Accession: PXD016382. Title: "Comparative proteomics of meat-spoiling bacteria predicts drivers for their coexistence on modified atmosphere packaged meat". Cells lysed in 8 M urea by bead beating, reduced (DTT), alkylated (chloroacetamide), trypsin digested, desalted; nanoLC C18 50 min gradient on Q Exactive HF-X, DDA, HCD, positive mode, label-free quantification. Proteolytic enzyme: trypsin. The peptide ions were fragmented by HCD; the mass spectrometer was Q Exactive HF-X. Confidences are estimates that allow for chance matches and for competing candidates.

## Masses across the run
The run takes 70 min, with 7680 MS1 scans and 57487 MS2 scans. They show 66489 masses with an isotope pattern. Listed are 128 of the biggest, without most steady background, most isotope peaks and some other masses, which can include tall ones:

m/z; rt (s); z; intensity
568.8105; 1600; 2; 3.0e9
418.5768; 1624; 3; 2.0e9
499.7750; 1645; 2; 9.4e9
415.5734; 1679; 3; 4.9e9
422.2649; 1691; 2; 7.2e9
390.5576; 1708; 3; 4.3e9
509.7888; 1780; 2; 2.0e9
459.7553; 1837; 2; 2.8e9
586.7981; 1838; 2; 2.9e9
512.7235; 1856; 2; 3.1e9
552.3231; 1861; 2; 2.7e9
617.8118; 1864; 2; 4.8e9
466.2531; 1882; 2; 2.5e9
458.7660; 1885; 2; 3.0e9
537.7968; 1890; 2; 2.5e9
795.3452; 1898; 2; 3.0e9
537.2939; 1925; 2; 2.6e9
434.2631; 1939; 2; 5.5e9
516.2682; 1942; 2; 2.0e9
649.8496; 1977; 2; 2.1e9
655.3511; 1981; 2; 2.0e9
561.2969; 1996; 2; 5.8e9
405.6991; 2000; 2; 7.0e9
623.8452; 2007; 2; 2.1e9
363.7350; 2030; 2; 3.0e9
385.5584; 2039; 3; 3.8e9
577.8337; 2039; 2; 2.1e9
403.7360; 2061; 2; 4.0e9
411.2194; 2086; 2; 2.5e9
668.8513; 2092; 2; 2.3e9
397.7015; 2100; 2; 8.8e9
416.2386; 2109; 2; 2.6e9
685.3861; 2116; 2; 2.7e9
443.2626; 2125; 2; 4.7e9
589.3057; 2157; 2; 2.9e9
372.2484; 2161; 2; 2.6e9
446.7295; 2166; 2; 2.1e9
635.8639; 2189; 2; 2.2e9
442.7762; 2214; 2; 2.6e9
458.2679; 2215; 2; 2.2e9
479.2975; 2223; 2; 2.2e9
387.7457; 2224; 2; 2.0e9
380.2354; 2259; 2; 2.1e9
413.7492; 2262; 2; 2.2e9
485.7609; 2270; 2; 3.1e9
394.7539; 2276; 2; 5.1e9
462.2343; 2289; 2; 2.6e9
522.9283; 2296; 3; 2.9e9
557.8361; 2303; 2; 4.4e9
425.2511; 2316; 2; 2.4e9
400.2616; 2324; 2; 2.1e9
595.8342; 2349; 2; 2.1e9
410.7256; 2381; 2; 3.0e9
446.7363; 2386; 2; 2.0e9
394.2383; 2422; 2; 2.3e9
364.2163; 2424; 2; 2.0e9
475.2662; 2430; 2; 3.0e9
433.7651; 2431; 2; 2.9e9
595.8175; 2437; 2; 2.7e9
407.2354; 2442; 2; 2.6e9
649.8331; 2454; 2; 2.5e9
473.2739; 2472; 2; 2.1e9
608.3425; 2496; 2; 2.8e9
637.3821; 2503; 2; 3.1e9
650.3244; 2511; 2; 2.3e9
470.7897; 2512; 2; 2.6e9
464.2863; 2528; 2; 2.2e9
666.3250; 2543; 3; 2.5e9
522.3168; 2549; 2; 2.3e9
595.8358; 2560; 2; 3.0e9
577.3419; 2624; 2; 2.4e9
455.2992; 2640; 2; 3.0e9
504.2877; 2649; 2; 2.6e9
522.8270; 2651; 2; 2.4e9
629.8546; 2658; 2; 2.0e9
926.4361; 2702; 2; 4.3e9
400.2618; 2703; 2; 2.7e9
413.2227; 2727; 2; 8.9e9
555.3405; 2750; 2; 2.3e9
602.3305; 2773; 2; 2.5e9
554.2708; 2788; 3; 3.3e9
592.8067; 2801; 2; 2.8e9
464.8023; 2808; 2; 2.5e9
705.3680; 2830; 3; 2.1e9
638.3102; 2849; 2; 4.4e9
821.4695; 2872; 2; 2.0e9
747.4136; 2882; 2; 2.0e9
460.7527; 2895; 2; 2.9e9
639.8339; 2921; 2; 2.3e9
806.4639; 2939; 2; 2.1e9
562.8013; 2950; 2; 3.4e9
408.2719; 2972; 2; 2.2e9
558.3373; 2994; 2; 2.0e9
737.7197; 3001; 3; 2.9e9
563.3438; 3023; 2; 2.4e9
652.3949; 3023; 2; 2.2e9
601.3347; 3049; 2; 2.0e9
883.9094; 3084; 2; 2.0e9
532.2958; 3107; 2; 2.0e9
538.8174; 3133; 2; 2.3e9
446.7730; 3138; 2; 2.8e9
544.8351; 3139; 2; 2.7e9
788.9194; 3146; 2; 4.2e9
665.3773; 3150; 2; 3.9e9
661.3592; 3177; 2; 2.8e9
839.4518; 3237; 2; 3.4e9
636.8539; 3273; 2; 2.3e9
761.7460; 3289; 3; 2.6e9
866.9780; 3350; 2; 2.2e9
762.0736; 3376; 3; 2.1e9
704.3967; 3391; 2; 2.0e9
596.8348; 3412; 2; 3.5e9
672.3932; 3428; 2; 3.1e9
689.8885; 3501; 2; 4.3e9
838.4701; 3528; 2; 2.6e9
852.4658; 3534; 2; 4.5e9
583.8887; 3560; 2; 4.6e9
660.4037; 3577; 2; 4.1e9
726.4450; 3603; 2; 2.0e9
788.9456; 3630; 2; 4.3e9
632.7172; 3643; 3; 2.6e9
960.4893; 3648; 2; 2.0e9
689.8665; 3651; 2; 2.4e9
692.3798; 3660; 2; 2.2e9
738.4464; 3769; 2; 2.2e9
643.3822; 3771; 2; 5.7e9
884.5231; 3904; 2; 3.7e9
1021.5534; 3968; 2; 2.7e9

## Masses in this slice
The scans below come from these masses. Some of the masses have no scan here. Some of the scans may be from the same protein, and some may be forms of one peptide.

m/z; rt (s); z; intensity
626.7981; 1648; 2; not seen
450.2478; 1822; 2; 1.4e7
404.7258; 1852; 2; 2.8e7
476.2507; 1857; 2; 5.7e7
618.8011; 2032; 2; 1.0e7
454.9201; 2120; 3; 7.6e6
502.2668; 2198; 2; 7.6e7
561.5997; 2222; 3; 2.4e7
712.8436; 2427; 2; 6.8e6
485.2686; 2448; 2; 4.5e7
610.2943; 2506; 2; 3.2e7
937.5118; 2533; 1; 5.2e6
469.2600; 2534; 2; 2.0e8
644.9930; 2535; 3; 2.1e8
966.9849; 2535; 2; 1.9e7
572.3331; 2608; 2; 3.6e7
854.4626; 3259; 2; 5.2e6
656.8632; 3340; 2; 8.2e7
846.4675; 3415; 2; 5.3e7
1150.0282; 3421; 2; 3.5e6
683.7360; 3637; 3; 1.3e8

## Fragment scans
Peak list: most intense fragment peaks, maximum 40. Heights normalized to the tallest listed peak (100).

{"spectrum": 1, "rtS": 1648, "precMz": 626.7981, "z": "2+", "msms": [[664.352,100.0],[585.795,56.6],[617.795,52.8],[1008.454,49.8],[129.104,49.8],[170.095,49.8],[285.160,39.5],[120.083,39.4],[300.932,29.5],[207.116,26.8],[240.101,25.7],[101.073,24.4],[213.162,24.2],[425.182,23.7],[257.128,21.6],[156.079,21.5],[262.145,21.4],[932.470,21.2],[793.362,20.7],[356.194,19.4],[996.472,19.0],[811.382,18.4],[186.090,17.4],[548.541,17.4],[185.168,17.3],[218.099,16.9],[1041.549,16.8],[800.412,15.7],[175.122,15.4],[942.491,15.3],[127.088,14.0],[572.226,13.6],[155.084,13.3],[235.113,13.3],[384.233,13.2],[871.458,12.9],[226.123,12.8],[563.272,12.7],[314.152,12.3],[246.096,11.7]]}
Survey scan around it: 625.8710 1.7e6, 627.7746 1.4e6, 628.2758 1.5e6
Identified fragments: 101.073 [a1]; 120.083 [immonium F]; 175.122 [y1]; 240.101 [b2-NH3]; 257.128 [b2]; 314.152 [b3]; 425.182 [b4-NH3]; 572.226 [b5-NH3]; 617.795 [precursor-H2O++]; 664.352 [y6]; 811.382 [y7]; 932.470 [y9-CH4SO]; 996.472 [y9]
Candidates:
#1 QQGQM[+15.9949]PGSTFR: 0.90
Protein: MerR family transcriptional regulator (CNY62_12175, A0A291C0R1)

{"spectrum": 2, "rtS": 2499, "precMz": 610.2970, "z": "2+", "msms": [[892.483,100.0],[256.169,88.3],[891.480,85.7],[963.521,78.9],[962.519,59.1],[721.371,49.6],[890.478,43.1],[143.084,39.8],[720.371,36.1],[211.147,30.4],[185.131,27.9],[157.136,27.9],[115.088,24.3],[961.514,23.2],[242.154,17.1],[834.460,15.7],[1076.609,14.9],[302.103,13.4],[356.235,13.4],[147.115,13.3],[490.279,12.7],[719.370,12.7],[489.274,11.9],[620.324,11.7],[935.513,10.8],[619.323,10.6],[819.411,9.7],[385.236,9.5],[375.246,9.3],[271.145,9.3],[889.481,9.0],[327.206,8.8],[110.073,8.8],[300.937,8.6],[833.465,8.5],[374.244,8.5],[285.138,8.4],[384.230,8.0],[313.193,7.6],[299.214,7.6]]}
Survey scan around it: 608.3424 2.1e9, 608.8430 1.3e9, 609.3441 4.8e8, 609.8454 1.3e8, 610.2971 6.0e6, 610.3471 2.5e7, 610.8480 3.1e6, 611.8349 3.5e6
Identified fragments: 147.115 [y1]; 302.103 [b3]; 489.274 [y4]; 819.411 [y7]
Candidates:
#1 DADVMAQLNDK: 0.90
Protein: Endolytic murein transglycosylase (mltG, A0A1D2LB22)

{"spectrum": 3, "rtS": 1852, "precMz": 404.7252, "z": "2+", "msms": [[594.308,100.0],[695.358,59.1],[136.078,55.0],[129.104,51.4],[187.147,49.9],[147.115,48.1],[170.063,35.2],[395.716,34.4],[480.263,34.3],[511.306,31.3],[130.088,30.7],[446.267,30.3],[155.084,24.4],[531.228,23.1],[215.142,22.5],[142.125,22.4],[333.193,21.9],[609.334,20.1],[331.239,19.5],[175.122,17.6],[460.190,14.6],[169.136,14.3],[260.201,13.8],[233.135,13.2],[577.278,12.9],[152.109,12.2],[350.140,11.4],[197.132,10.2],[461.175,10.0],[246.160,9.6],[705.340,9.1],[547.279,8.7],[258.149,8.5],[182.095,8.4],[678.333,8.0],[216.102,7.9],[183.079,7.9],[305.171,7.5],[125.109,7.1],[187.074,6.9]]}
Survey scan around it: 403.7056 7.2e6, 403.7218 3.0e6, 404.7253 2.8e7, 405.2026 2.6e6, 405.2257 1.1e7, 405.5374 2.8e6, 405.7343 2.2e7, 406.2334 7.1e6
Identified fragments: 175.122 [y1]; 187.147 [a2]; 197.132 [b2-H2O]; 215.142 [b2]; 216.102 [int. TN]; 246.160 [y2]; 333.193 [y3]; 395.716 [precursor-H2O++]; 480.263 [y4]; 577.278 [y5-NH3]; 594.308 [y5]; 678.333 [y6-NH3]; 695.358 [y6]
Candidates:
#1 LTNFSAR: 0.98
Protein: MerR family transcriptional regulator (CNY62_12175, A0A291C0R1)

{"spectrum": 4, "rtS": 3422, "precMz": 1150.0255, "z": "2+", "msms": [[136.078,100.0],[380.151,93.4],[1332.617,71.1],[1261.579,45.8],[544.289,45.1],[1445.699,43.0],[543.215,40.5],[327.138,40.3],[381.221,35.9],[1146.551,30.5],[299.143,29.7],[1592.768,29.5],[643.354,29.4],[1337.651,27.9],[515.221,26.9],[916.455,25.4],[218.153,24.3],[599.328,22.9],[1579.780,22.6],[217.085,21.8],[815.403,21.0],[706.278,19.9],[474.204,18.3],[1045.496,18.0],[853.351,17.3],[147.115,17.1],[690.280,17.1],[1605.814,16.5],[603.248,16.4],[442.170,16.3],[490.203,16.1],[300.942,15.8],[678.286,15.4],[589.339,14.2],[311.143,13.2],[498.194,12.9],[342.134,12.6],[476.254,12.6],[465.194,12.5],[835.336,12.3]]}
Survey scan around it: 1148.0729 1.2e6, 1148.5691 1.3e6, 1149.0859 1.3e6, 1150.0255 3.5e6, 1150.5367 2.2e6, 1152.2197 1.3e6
Identified fragments: 136.078 [immonium Y]; 147.115 [y1]; 217.085 [b2]; 218.153 [y2]; 299.143 [int. YY-CO]; 311.143 [int. YF]; 327.138 [int. YY]; 380.151 [b3]; 381.221 [y3]; 442.170 [int. DYY]; 490.203 [int. YYY]; 515.221 [a4]; 543.215 [b4]; 544.289 [y4]; 643.354 [y5]; 678.286 [a5]; 706.278 [b5]; 815.403 [y7]; 835.336 [b6-H2O]; 853.351 [b6]; 916.455 [y8]; 1045.496 [y9]; 1146.551 [y10]; 1261.579 [y11]; 1332.617 [y12]; 1445.699 [y13]; 1592.768 [y14]
Candidates:
#1 TDYYYFLADTETGDVYYAK isolated at M+1: 0.99
Protein: Endolytic murein transglycosylase (mltG, A0A1D2LB22)

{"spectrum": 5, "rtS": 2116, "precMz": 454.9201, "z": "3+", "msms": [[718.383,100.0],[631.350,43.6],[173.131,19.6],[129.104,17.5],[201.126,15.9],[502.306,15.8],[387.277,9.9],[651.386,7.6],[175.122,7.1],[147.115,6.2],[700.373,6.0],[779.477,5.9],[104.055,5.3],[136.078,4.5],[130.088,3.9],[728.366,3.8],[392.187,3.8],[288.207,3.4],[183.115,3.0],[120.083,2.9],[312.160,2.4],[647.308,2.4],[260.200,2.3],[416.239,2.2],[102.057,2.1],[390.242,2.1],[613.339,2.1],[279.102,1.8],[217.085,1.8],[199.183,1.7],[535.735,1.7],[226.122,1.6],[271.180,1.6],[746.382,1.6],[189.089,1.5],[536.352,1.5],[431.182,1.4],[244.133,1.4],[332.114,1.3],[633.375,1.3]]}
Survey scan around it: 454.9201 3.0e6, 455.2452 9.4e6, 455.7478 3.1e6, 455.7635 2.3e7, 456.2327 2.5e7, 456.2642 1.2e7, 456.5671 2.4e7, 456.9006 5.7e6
Identified fragments: 120.083 [immonium F]; 130.088 [y1-NH3]; 147.115 [y1]; 199.183 [a2]; 201.126 [y2-NH3]; 416.239 [b7++]; 647.308 [y6]; 728.366 [y7-H2O]; 746.382 [y7]
Candidates:
#1 IIDKFVN[+0.9840]GEQAK: 0.45
Protein: Endolytic murein transglycosylase (mltG, A0A1D2LB22), if the peptide is right

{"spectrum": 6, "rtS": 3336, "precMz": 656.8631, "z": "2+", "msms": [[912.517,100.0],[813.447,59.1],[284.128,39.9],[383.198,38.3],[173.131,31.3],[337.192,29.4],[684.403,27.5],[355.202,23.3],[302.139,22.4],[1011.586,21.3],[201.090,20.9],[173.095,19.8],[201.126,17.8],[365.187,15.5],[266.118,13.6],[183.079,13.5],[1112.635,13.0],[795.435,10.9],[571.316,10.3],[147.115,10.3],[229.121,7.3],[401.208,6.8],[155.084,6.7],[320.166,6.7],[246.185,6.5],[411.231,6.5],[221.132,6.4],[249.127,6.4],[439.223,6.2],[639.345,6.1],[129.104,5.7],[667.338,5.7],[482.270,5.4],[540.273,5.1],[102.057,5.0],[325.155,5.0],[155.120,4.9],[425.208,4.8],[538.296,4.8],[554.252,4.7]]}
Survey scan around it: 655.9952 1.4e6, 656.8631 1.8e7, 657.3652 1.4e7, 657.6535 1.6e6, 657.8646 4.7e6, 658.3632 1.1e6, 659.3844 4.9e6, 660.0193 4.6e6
Identified fragments: 147.115 [y1]; 221.132 [a2]; 249.127 [b2]; 320.166 [b3]; 439.223 [y8-NH3++]
Candidates:
#1 TFAVFPIGSVM[+15.9949]K: 0.90
Protein: MerR family transcriptional regulator (CNY62_12175, A0A291C0R1)

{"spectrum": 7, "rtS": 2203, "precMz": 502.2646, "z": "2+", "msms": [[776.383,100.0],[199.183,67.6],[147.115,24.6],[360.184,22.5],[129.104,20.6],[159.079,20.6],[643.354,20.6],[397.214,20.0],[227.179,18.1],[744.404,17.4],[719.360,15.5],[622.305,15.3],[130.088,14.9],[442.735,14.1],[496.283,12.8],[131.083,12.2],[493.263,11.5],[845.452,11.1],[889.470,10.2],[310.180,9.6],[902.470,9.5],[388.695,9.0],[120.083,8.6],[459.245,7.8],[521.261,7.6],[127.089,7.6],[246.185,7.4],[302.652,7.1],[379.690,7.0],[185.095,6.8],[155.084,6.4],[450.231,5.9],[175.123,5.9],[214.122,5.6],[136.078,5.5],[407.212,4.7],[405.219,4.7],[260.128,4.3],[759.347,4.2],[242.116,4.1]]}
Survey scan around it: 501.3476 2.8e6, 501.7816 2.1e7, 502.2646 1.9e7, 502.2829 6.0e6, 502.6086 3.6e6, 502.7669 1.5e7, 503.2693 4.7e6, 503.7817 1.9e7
Identified fragments: 120.083 [immonium F]; 129.104 [y1-H2O]; 130.088 [y1-NH3]; 131.083 [a2]; 136.078 [immonium Y]; 147.115 [y1]; 159.079 [b2]; 242.116 [b3-H2O]; 260.128 [b3]; 310.180 [y2]; 397.214 [y3]; 442.735 [y8-H2O++]; 493.263 [precursor-H2O++]; 496.283 [y4]; 643.354 [y5]; 744.404 [y6]; 845.452 [y7]; 902.470 [y8]
Candidates:
#1 TGTTFVSYK: 0.99
Protein: Endolytic murein transglycosylase (mltG, A0A1D2LB22)
Probable second peptide in the scan: LLGPTNTMR (2+), giving 175.123 [y1]; 227.179 [b2]; 407.212 [y3]; 521.261 [y4]; 622.305 [y5]; 719.360 [y6]; 776.383 [y7]; 889.470 [y8]

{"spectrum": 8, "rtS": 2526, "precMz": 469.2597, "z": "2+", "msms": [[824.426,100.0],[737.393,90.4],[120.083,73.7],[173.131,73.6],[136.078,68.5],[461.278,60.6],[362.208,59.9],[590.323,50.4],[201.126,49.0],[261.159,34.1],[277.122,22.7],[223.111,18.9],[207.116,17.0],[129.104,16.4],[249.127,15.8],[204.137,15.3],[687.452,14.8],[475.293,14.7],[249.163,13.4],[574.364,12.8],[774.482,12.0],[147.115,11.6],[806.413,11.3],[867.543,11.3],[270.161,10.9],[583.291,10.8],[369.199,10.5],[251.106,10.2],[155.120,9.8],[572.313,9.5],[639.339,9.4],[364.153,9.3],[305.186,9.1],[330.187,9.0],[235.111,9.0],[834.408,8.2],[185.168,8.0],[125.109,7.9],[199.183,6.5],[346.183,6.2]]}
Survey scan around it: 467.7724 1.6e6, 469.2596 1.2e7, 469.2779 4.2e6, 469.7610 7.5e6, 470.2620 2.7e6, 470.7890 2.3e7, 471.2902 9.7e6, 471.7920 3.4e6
Identified fragments: 120.083 [immonium F]; 129.104 [y1-H2O]; 147.115 [y1]; 173.131 [a2]; 201.126 [b2]; 204.137 [y2]; 207.116 [int. SF-CO]; 235.111 [int. SF]; 249.127 [int. FE-CO]; 261.159 [y3]; 277.122 [int. FE]; 330.187 [b3-H2O]; 362.208 [y4]; 364.153 [int. SFE]; 369.199 [y7++]; 461.278 [y5]; 572.313 [y6-H2O]; 590.323 [y6]; 737.393 [y7]; 806.413 [y8-H2O]; 824.426 [y8]
Candidates:
#1 LSFEVTGGK: 0.99
Protein: Alpha-acetolactate decarboxylase (budA, A0A1D2KW41)
Probable second peptide in the scan: YSLVAVASK (2+), giving 251.106 [b2]; 305.186 [y3]; 475.293 [y5]; 574.364 [y6]; 687.452 [y7]; 774.482 [y8]

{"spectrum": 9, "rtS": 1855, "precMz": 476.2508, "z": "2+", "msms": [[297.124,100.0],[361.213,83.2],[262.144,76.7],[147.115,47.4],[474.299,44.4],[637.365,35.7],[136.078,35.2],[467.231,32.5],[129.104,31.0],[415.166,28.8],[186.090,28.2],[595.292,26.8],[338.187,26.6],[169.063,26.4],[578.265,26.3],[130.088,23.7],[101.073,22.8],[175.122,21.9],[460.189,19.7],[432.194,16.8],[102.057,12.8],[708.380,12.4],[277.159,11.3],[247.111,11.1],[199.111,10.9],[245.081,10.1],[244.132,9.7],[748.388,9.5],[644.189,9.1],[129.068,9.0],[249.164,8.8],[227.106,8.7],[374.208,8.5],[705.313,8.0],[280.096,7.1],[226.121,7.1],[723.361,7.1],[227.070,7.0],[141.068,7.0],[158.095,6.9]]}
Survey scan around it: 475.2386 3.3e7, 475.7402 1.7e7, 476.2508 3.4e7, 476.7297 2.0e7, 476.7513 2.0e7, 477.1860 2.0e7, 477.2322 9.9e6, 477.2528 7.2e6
Identified fragments: 101.073 [immonium Q]; 102.057 [a1]; 129.104 [y1-H2O]; 130.088 [y1-NH3]; 136.078 [immonium Y]; 147.115 [y1]; 158.095 [int. GQ-CO]; 169.063 [b2-H2O]; 186.090 [int. GQ]; 244.132 [y2-H2O]; 249.164 [int. YI-CO]; 262.144 [y2]; 277.159 [int. YI]; 297.124 [b3-H2O]; 361.213 [y3]; 374.208 [y6-H2O++]; 460.189 [b4-H2O]; 474.299 [y4]; 637.365 [y5]
Candidates:
#1 EGQYIVDK: 0.99
Protein: Endolytic murein transglycosylase (mltG, A0A1D2LB22)

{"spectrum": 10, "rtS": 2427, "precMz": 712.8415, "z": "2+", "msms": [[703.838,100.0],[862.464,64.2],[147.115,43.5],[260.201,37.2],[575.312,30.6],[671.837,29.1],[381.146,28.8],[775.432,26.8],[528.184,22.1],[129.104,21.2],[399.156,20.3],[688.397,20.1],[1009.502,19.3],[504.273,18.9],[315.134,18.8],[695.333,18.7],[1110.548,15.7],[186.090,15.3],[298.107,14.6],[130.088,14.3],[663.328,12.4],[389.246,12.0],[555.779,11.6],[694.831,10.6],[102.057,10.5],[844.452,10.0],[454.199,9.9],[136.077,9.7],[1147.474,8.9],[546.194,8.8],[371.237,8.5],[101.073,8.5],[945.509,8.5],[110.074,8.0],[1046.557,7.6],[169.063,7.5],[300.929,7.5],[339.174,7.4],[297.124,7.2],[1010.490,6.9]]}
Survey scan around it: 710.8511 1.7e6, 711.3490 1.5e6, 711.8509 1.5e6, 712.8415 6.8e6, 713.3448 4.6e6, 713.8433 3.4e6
Identified fragments: 101.073 [a1]; 102.057 [immonium E]; 129.104 [y1-H2O]; 130.088 [y1-NH3]; 147.115 [y1]; 169.063 [b2-NH3]; 186.090 [b2]; 260.201 [y2]; 297.124 [b3-H2O]; 298.107 [b3-NH3]; 315.134 [b3]; 371.237 [y3-H2O]; 389.246 [y3]; 399.156 [b4-NH3]; 504.273 [y4]; 546.194 [b5-NH3]; 555.779 [y10++]; 575.312 [y5]; 688.397 [y6]; 703.838 [precursor-H2O++]; 775.432 [y7]; 844.452 [y8-H2O]; 862.464 [y8]; 945.509 [y9-CH4SO]; 1009.502 [y9]; 1046.557 [y10-CH4SO]; 1110.548 [y10]; 1147.474 [b11-H2O]
Candidates:
#1 QGETM[+15.9949]SSLADELK: 0.99
Protein: Endolytic murein transglycosylase (mltG, A0A1D2LB22)

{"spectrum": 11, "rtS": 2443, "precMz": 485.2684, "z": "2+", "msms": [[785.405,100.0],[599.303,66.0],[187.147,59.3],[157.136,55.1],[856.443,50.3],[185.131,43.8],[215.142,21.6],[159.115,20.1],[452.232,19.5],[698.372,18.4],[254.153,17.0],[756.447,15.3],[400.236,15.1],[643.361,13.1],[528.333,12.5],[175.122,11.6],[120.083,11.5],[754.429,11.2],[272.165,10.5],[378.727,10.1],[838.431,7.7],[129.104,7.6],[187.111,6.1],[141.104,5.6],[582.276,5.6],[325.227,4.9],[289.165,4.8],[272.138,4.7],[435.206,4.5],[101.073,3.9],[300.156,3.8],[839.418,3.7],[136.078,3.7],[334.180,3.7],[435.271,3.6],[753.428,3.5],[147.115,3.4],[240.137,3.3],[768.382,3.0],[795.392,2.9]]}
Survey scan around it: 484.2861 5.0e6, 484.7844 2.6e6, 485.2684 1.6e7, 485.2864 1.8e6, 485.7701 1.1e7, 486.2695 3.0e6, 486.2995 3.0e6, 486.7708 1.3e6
Identified fragments: 120.083 [immonium F]; 136.078 [immonium Y]; 157.136 [a2]; 159.115 [int. SV-CO]; 175.122 [y1]; 185.131 [b2]; 187.111 [int. SV]; 254.153 [b3-H2O]; 272.138 [y2-NH3]; 272.165 [b3]; 289.165 [y2]; 300.156 [y4++]; 334.180 [int. SVF]; 435.206 [y3-NH3]; 452.232 [y3]; 582.276 [y4-NH3]; 599.303 [y4]; 698.372 [y5]; 768.382 [y6-NH3]; 785.405 [y6]; 838.431 [y7-H2O]; 839.418 [y7-NH3]; 856.443 [y7]
Candidates:
#1 IASVFYNR: 0.99
Protein: Endolytic murein transglycosylase (mltG, A0A1D2LB22)

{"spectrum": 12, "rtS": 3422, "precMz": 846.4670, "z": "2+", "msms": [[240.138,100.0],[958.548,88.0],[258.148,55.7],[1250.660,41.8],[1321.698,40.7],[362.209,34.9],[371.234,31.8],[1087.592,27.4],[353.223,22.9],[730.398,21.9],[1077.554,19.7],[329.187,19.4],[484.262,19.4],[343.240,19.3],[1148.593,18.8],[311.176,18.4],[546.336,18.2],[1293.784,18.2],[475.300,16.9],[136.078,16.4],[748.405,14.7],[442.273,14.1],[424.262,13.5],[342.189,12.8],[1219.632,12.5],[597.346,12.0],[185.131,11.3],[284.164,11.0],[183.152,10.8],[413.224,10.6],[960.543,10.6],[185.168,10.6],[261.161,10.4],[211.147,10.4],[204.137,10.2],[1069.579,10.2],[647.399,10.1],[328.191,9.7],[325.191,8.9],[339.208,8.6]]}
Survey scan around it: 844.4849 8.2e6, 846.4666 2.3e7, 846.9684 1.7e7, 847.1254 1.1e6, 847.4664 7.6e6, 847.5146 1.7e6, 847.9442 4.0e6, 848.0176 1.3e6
Identified fragments: 136.078 [immonium Y]; 261.161 [y2]; 342.189 [b3]
Candidates:
#1 MPIQSDVTVLYALNK: 0.60
Protein: Endolytic murein transglycosylase (mltG, A0A1D2LB22), if the peptide is right

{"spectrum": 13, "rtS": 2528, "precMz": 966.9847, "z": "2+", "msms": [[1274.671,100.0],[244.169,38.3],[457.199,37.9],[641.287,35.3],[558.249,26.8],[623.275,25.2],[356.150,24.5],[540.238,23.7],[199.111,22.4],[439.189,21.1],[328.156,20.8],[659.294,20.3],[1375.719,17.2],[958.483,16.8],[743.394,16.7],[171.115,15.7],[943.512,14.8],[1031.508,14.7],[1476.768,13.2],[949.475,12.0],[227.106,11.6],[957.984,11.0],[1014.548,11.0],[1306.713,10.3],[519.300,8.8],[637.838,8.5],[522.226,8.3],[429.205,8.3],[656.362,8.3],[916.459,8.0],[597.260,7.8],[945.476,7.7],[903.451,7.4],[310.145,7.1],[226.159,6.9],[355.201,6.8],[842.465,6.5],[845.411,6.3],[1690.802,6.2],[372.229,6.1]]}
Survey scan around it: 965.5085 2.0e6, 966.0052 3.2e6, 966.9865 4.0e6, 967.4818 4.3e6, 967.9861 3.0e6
Identified fragments: 171.115 [a2]; 199.111 [b2]; 226.159 [y2-H2O]; 227.106 [int. PE]; 244.169 [y2]; 310.145 [b3-H2O]; 328.156 [b3]; 355.201 [y3-NH3]; 356.150 [int. PEE]; 372.229 [y3]; 429.205 [a4]; 439.189 [b4-H2O]; 457.199 [b4]; 519.300 [y4]; 540.238 [b5-H2O]; 558.249 [b5]; 637.838 [y11++]; 641.287 [b6-H2O]; 656.362 [y5]; 659.294 [b6]; 743.394 [y6]; 842.465 [y7]; 845.411 [b15++]; 916.459 [y16++]; 943.512 [y8]; 957.984 [precursor-H2O++]; 958.483 [precursor-H2O++ isotope]; 1014.548 [y9]; 1274.671 [y11]; 1375.719 [y12]; 1476.768 [y13]
Candidates:
#1 TPEETTPYATVSHFQPK: 0.99
Protein: Alpha-acetolactate decarboxylase (budA, A0A1D2KW41)

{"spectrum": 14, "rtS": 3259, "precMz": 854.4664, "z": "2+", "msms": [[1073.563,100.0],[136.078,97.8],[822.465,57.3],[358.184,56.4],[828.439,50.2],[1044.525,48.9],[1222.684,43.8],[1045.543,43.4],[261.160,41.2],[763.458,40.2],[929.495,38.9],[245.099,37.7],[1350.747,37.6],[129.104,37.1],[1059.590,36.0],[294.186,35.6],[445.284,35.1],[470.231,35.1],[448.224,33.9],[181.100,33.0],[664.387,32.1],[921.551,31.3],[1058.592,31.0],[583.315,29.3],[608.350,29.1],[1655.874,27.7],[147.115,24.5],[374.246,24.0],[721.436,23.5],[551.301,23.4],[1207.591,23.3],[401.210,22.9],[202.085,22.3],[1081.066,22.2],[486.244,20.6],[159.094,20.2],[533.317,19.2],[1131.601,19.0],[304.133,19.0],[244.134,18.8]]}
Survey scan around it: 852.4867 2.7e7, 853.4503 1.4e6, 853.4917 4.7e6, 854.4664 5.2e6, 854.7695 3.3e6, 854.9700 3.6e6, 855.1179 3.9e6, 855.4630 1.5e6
Identified fragments: 129.104 [y1-H2O]; 136.078 [immonium Y]; 147.115 [y1]; 181.100 [b2-CH4SO]; 244.134 [y2-NH3]; 245.099 [b2]; 261.160 [y2]; 294.186 [b3-CH4SO]; 358.184 [b3]; 374.246 [y3]; 445.284 [y4]; 486.244 [b4]; 608.350 [y5]; 721.436 [y6]; 822.465 [precursor-CH4SO++]; 921.551 [y8]; 1222.684 [y11]; 1350.747 [y12]
Candidates:
#1 M[+15.9949]PIQSDVTVLYALNK: 0.99
Protein: Endolytic murein transglycosylase (mltG, A0A1D2LB22)

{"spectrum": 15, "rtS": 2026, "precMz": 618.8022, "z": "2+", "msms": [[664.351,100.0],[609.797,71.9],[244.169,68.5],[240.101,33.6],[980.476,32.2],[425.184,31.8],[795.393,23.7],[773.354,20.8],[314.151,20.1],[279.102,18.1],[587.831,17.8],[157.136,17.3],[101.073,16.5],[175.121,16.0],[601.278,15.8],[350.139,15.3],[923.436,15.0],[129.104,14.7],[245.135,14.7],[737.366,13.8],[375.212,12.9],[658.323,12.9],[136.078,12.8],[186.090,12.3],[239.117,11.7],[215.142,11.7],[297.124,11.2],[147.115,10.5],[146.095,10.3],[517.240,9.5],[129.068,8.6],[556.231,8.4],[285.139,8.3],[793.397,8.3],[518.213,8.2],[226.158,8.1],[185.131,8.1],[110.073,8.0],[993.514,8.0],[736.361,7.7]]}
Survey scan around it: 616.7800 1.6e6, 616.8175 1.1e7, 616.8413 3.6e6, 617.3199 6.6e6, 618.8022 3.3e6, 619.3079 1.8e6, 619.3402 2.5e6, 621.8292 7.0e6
Relative to scan 1, this peptide measures about 15.99 Da lighter. Recurring here: scan 1's b3, y1 and y6. Moved by the same mass: scan 1's y7 to 795.393, y9 to 980.476.
Identified fragments: 101.073 [a1]; 175.121 [y1]; 186.090 [int. QG]; 239.117 [b2-H2O]; 240.101 [b2-NH3]; 297.124 [b3-NH3]; 314.151 [b3]; 425.184 [b4-NH3]; 556.231 [b5-NH3]; 609.797 [precursor-H2O++]; 664.351 [y6]; 795.393 [y7]; 980.476 [y9]
Candidates:
#1 QQGQMPGSTFR: 0.99
Protein: MerR family transcriptional regulator (CNY62_12175, A0A291C0R1)

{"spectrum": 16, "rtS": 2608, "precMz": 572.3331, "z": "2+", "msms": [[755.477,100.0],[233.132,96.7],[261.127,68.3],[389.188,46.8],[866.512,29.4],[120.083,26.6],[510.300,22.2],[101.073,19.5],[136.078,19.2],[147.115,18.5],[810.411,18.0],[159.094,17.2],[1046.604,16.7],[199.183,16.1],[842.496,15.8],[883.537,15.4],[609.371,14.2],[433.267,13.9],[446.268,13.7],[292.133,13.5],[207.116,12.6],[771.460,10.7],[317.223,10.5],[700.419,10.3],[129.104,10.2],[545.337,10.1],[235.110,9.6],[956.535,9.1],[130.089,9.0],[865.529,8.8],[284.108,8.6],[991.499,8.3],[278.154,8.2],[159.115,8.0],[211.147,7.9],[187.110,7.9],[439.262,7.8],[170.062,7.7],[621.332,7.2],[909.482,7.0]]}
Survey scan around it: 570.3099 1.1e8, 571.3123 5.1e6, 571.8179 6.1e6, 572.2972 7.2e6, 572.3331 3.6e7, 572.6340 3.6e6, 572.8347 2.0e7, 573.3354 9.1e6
Identified fragments: 101.073 [immonium Q]; 129.104 [y1-H2O]; 130.089 [y1-NH3]; 136.078 [immonium Y]; 147.115 [y1]; 211.147 [int. PL]; 233.132 [a2]; 261.127 [b2]; 292.133 [int. YQ]; 317.223 [y3]; 389.188 [b3]; 433.267 [y8-H2O++]; 439.262 [int. PLVE]; 446.268 [y4]; 510.300 [int. PLVEA]; 545.337 [y5]; 609.371 [int. PLVEAV]; 755.477 [y7]; 810.411 [b7-NH3]; 865.529 [y8-H2O]; 866.512 [y8-NH3]; 883.537 [y8]; 1046.604 [y9]
Candidates:
#1 PYQPLVEAVK: 0.99
Protein: Alpha-acetolactate decarboxylase (budA, A0A1D2KW41)

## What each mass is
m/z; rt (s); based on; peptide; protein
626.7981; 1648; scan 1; QQGQM[+15.9949]PGSTFR; MerR family transcriptional regulator (A0A291C0R1)
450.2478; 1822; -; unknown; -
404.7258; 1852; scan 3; LTNFSAR; MerR family transcriptional regulator (A0A291C0R1)
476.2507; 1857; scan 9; EGQYIVDK; mltG
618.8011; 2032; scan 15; QQGQMPGSTFR; MerR family transcriptional regulator (A0A291C0R1)
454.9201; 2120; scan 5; IIDKFVN[+0.9840]GEQAK (only a guess); mltG, if the peptide is right
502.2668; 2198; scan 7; TGTTFVSYK; mltG
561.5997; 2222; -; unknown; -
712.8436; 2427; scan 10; QGETM[+15.9949]SSLADELK; mltG
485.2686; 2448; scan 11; IASVFYNR; mltG
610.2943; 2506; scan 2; DADVMAQLNDK; mltG
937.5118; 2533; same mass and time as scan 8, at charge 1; LSFEVTGGK; budA
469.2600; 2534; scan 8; LSFEVTGGK; budA
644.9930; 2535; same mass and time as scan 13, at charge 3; TPEETTPYATVSHFQPK; budA
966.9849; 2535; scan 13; TPEETTPYATVSHFQPK; budA
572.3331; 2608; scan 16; PYQPLVEAVK; budA
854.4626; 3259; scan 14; M[+15.9949]PIQSDVTVLYALNK; mltG
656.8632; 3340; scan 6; TFAVFPIGSVM[+15.9949]K; MerR family transcriptional regulator (A0A291C0R1)
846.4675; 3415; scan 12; MPIQSDVTVLYALNK (uncertain); mltG, if the peptide is right
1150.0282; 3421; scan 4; TDYYYFLADTETGDVYYAK isolated at M+1; mltG
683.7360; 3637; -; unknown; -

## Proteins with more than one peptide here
- Scans 1, 3, 6 and 15: 3 peptides of MerR family transcriptional regulator (CNY62_12175, A0A291C0R1). These scans cover residues 9-27 and 108-118 of its 119 residues.
- Scans 2, 4, 7, 9, 10, 11 and 14: 7 peptides of Endolytic murein transglycosylase (mltG, A0A1D2LB22). These scans cover residues 54-66, 91-98, 143-153, 251-258, 263-286 and 324-342 of its 356 residues. Scans 5 and 12 may belong here too.
- Scans 8, 13 and 16: 3 peptides of Alpha-acetolactate decarboxylase (budA, A0A1D2KW41). These scans cover residues 70-95 and 138-147 of its 240 residues.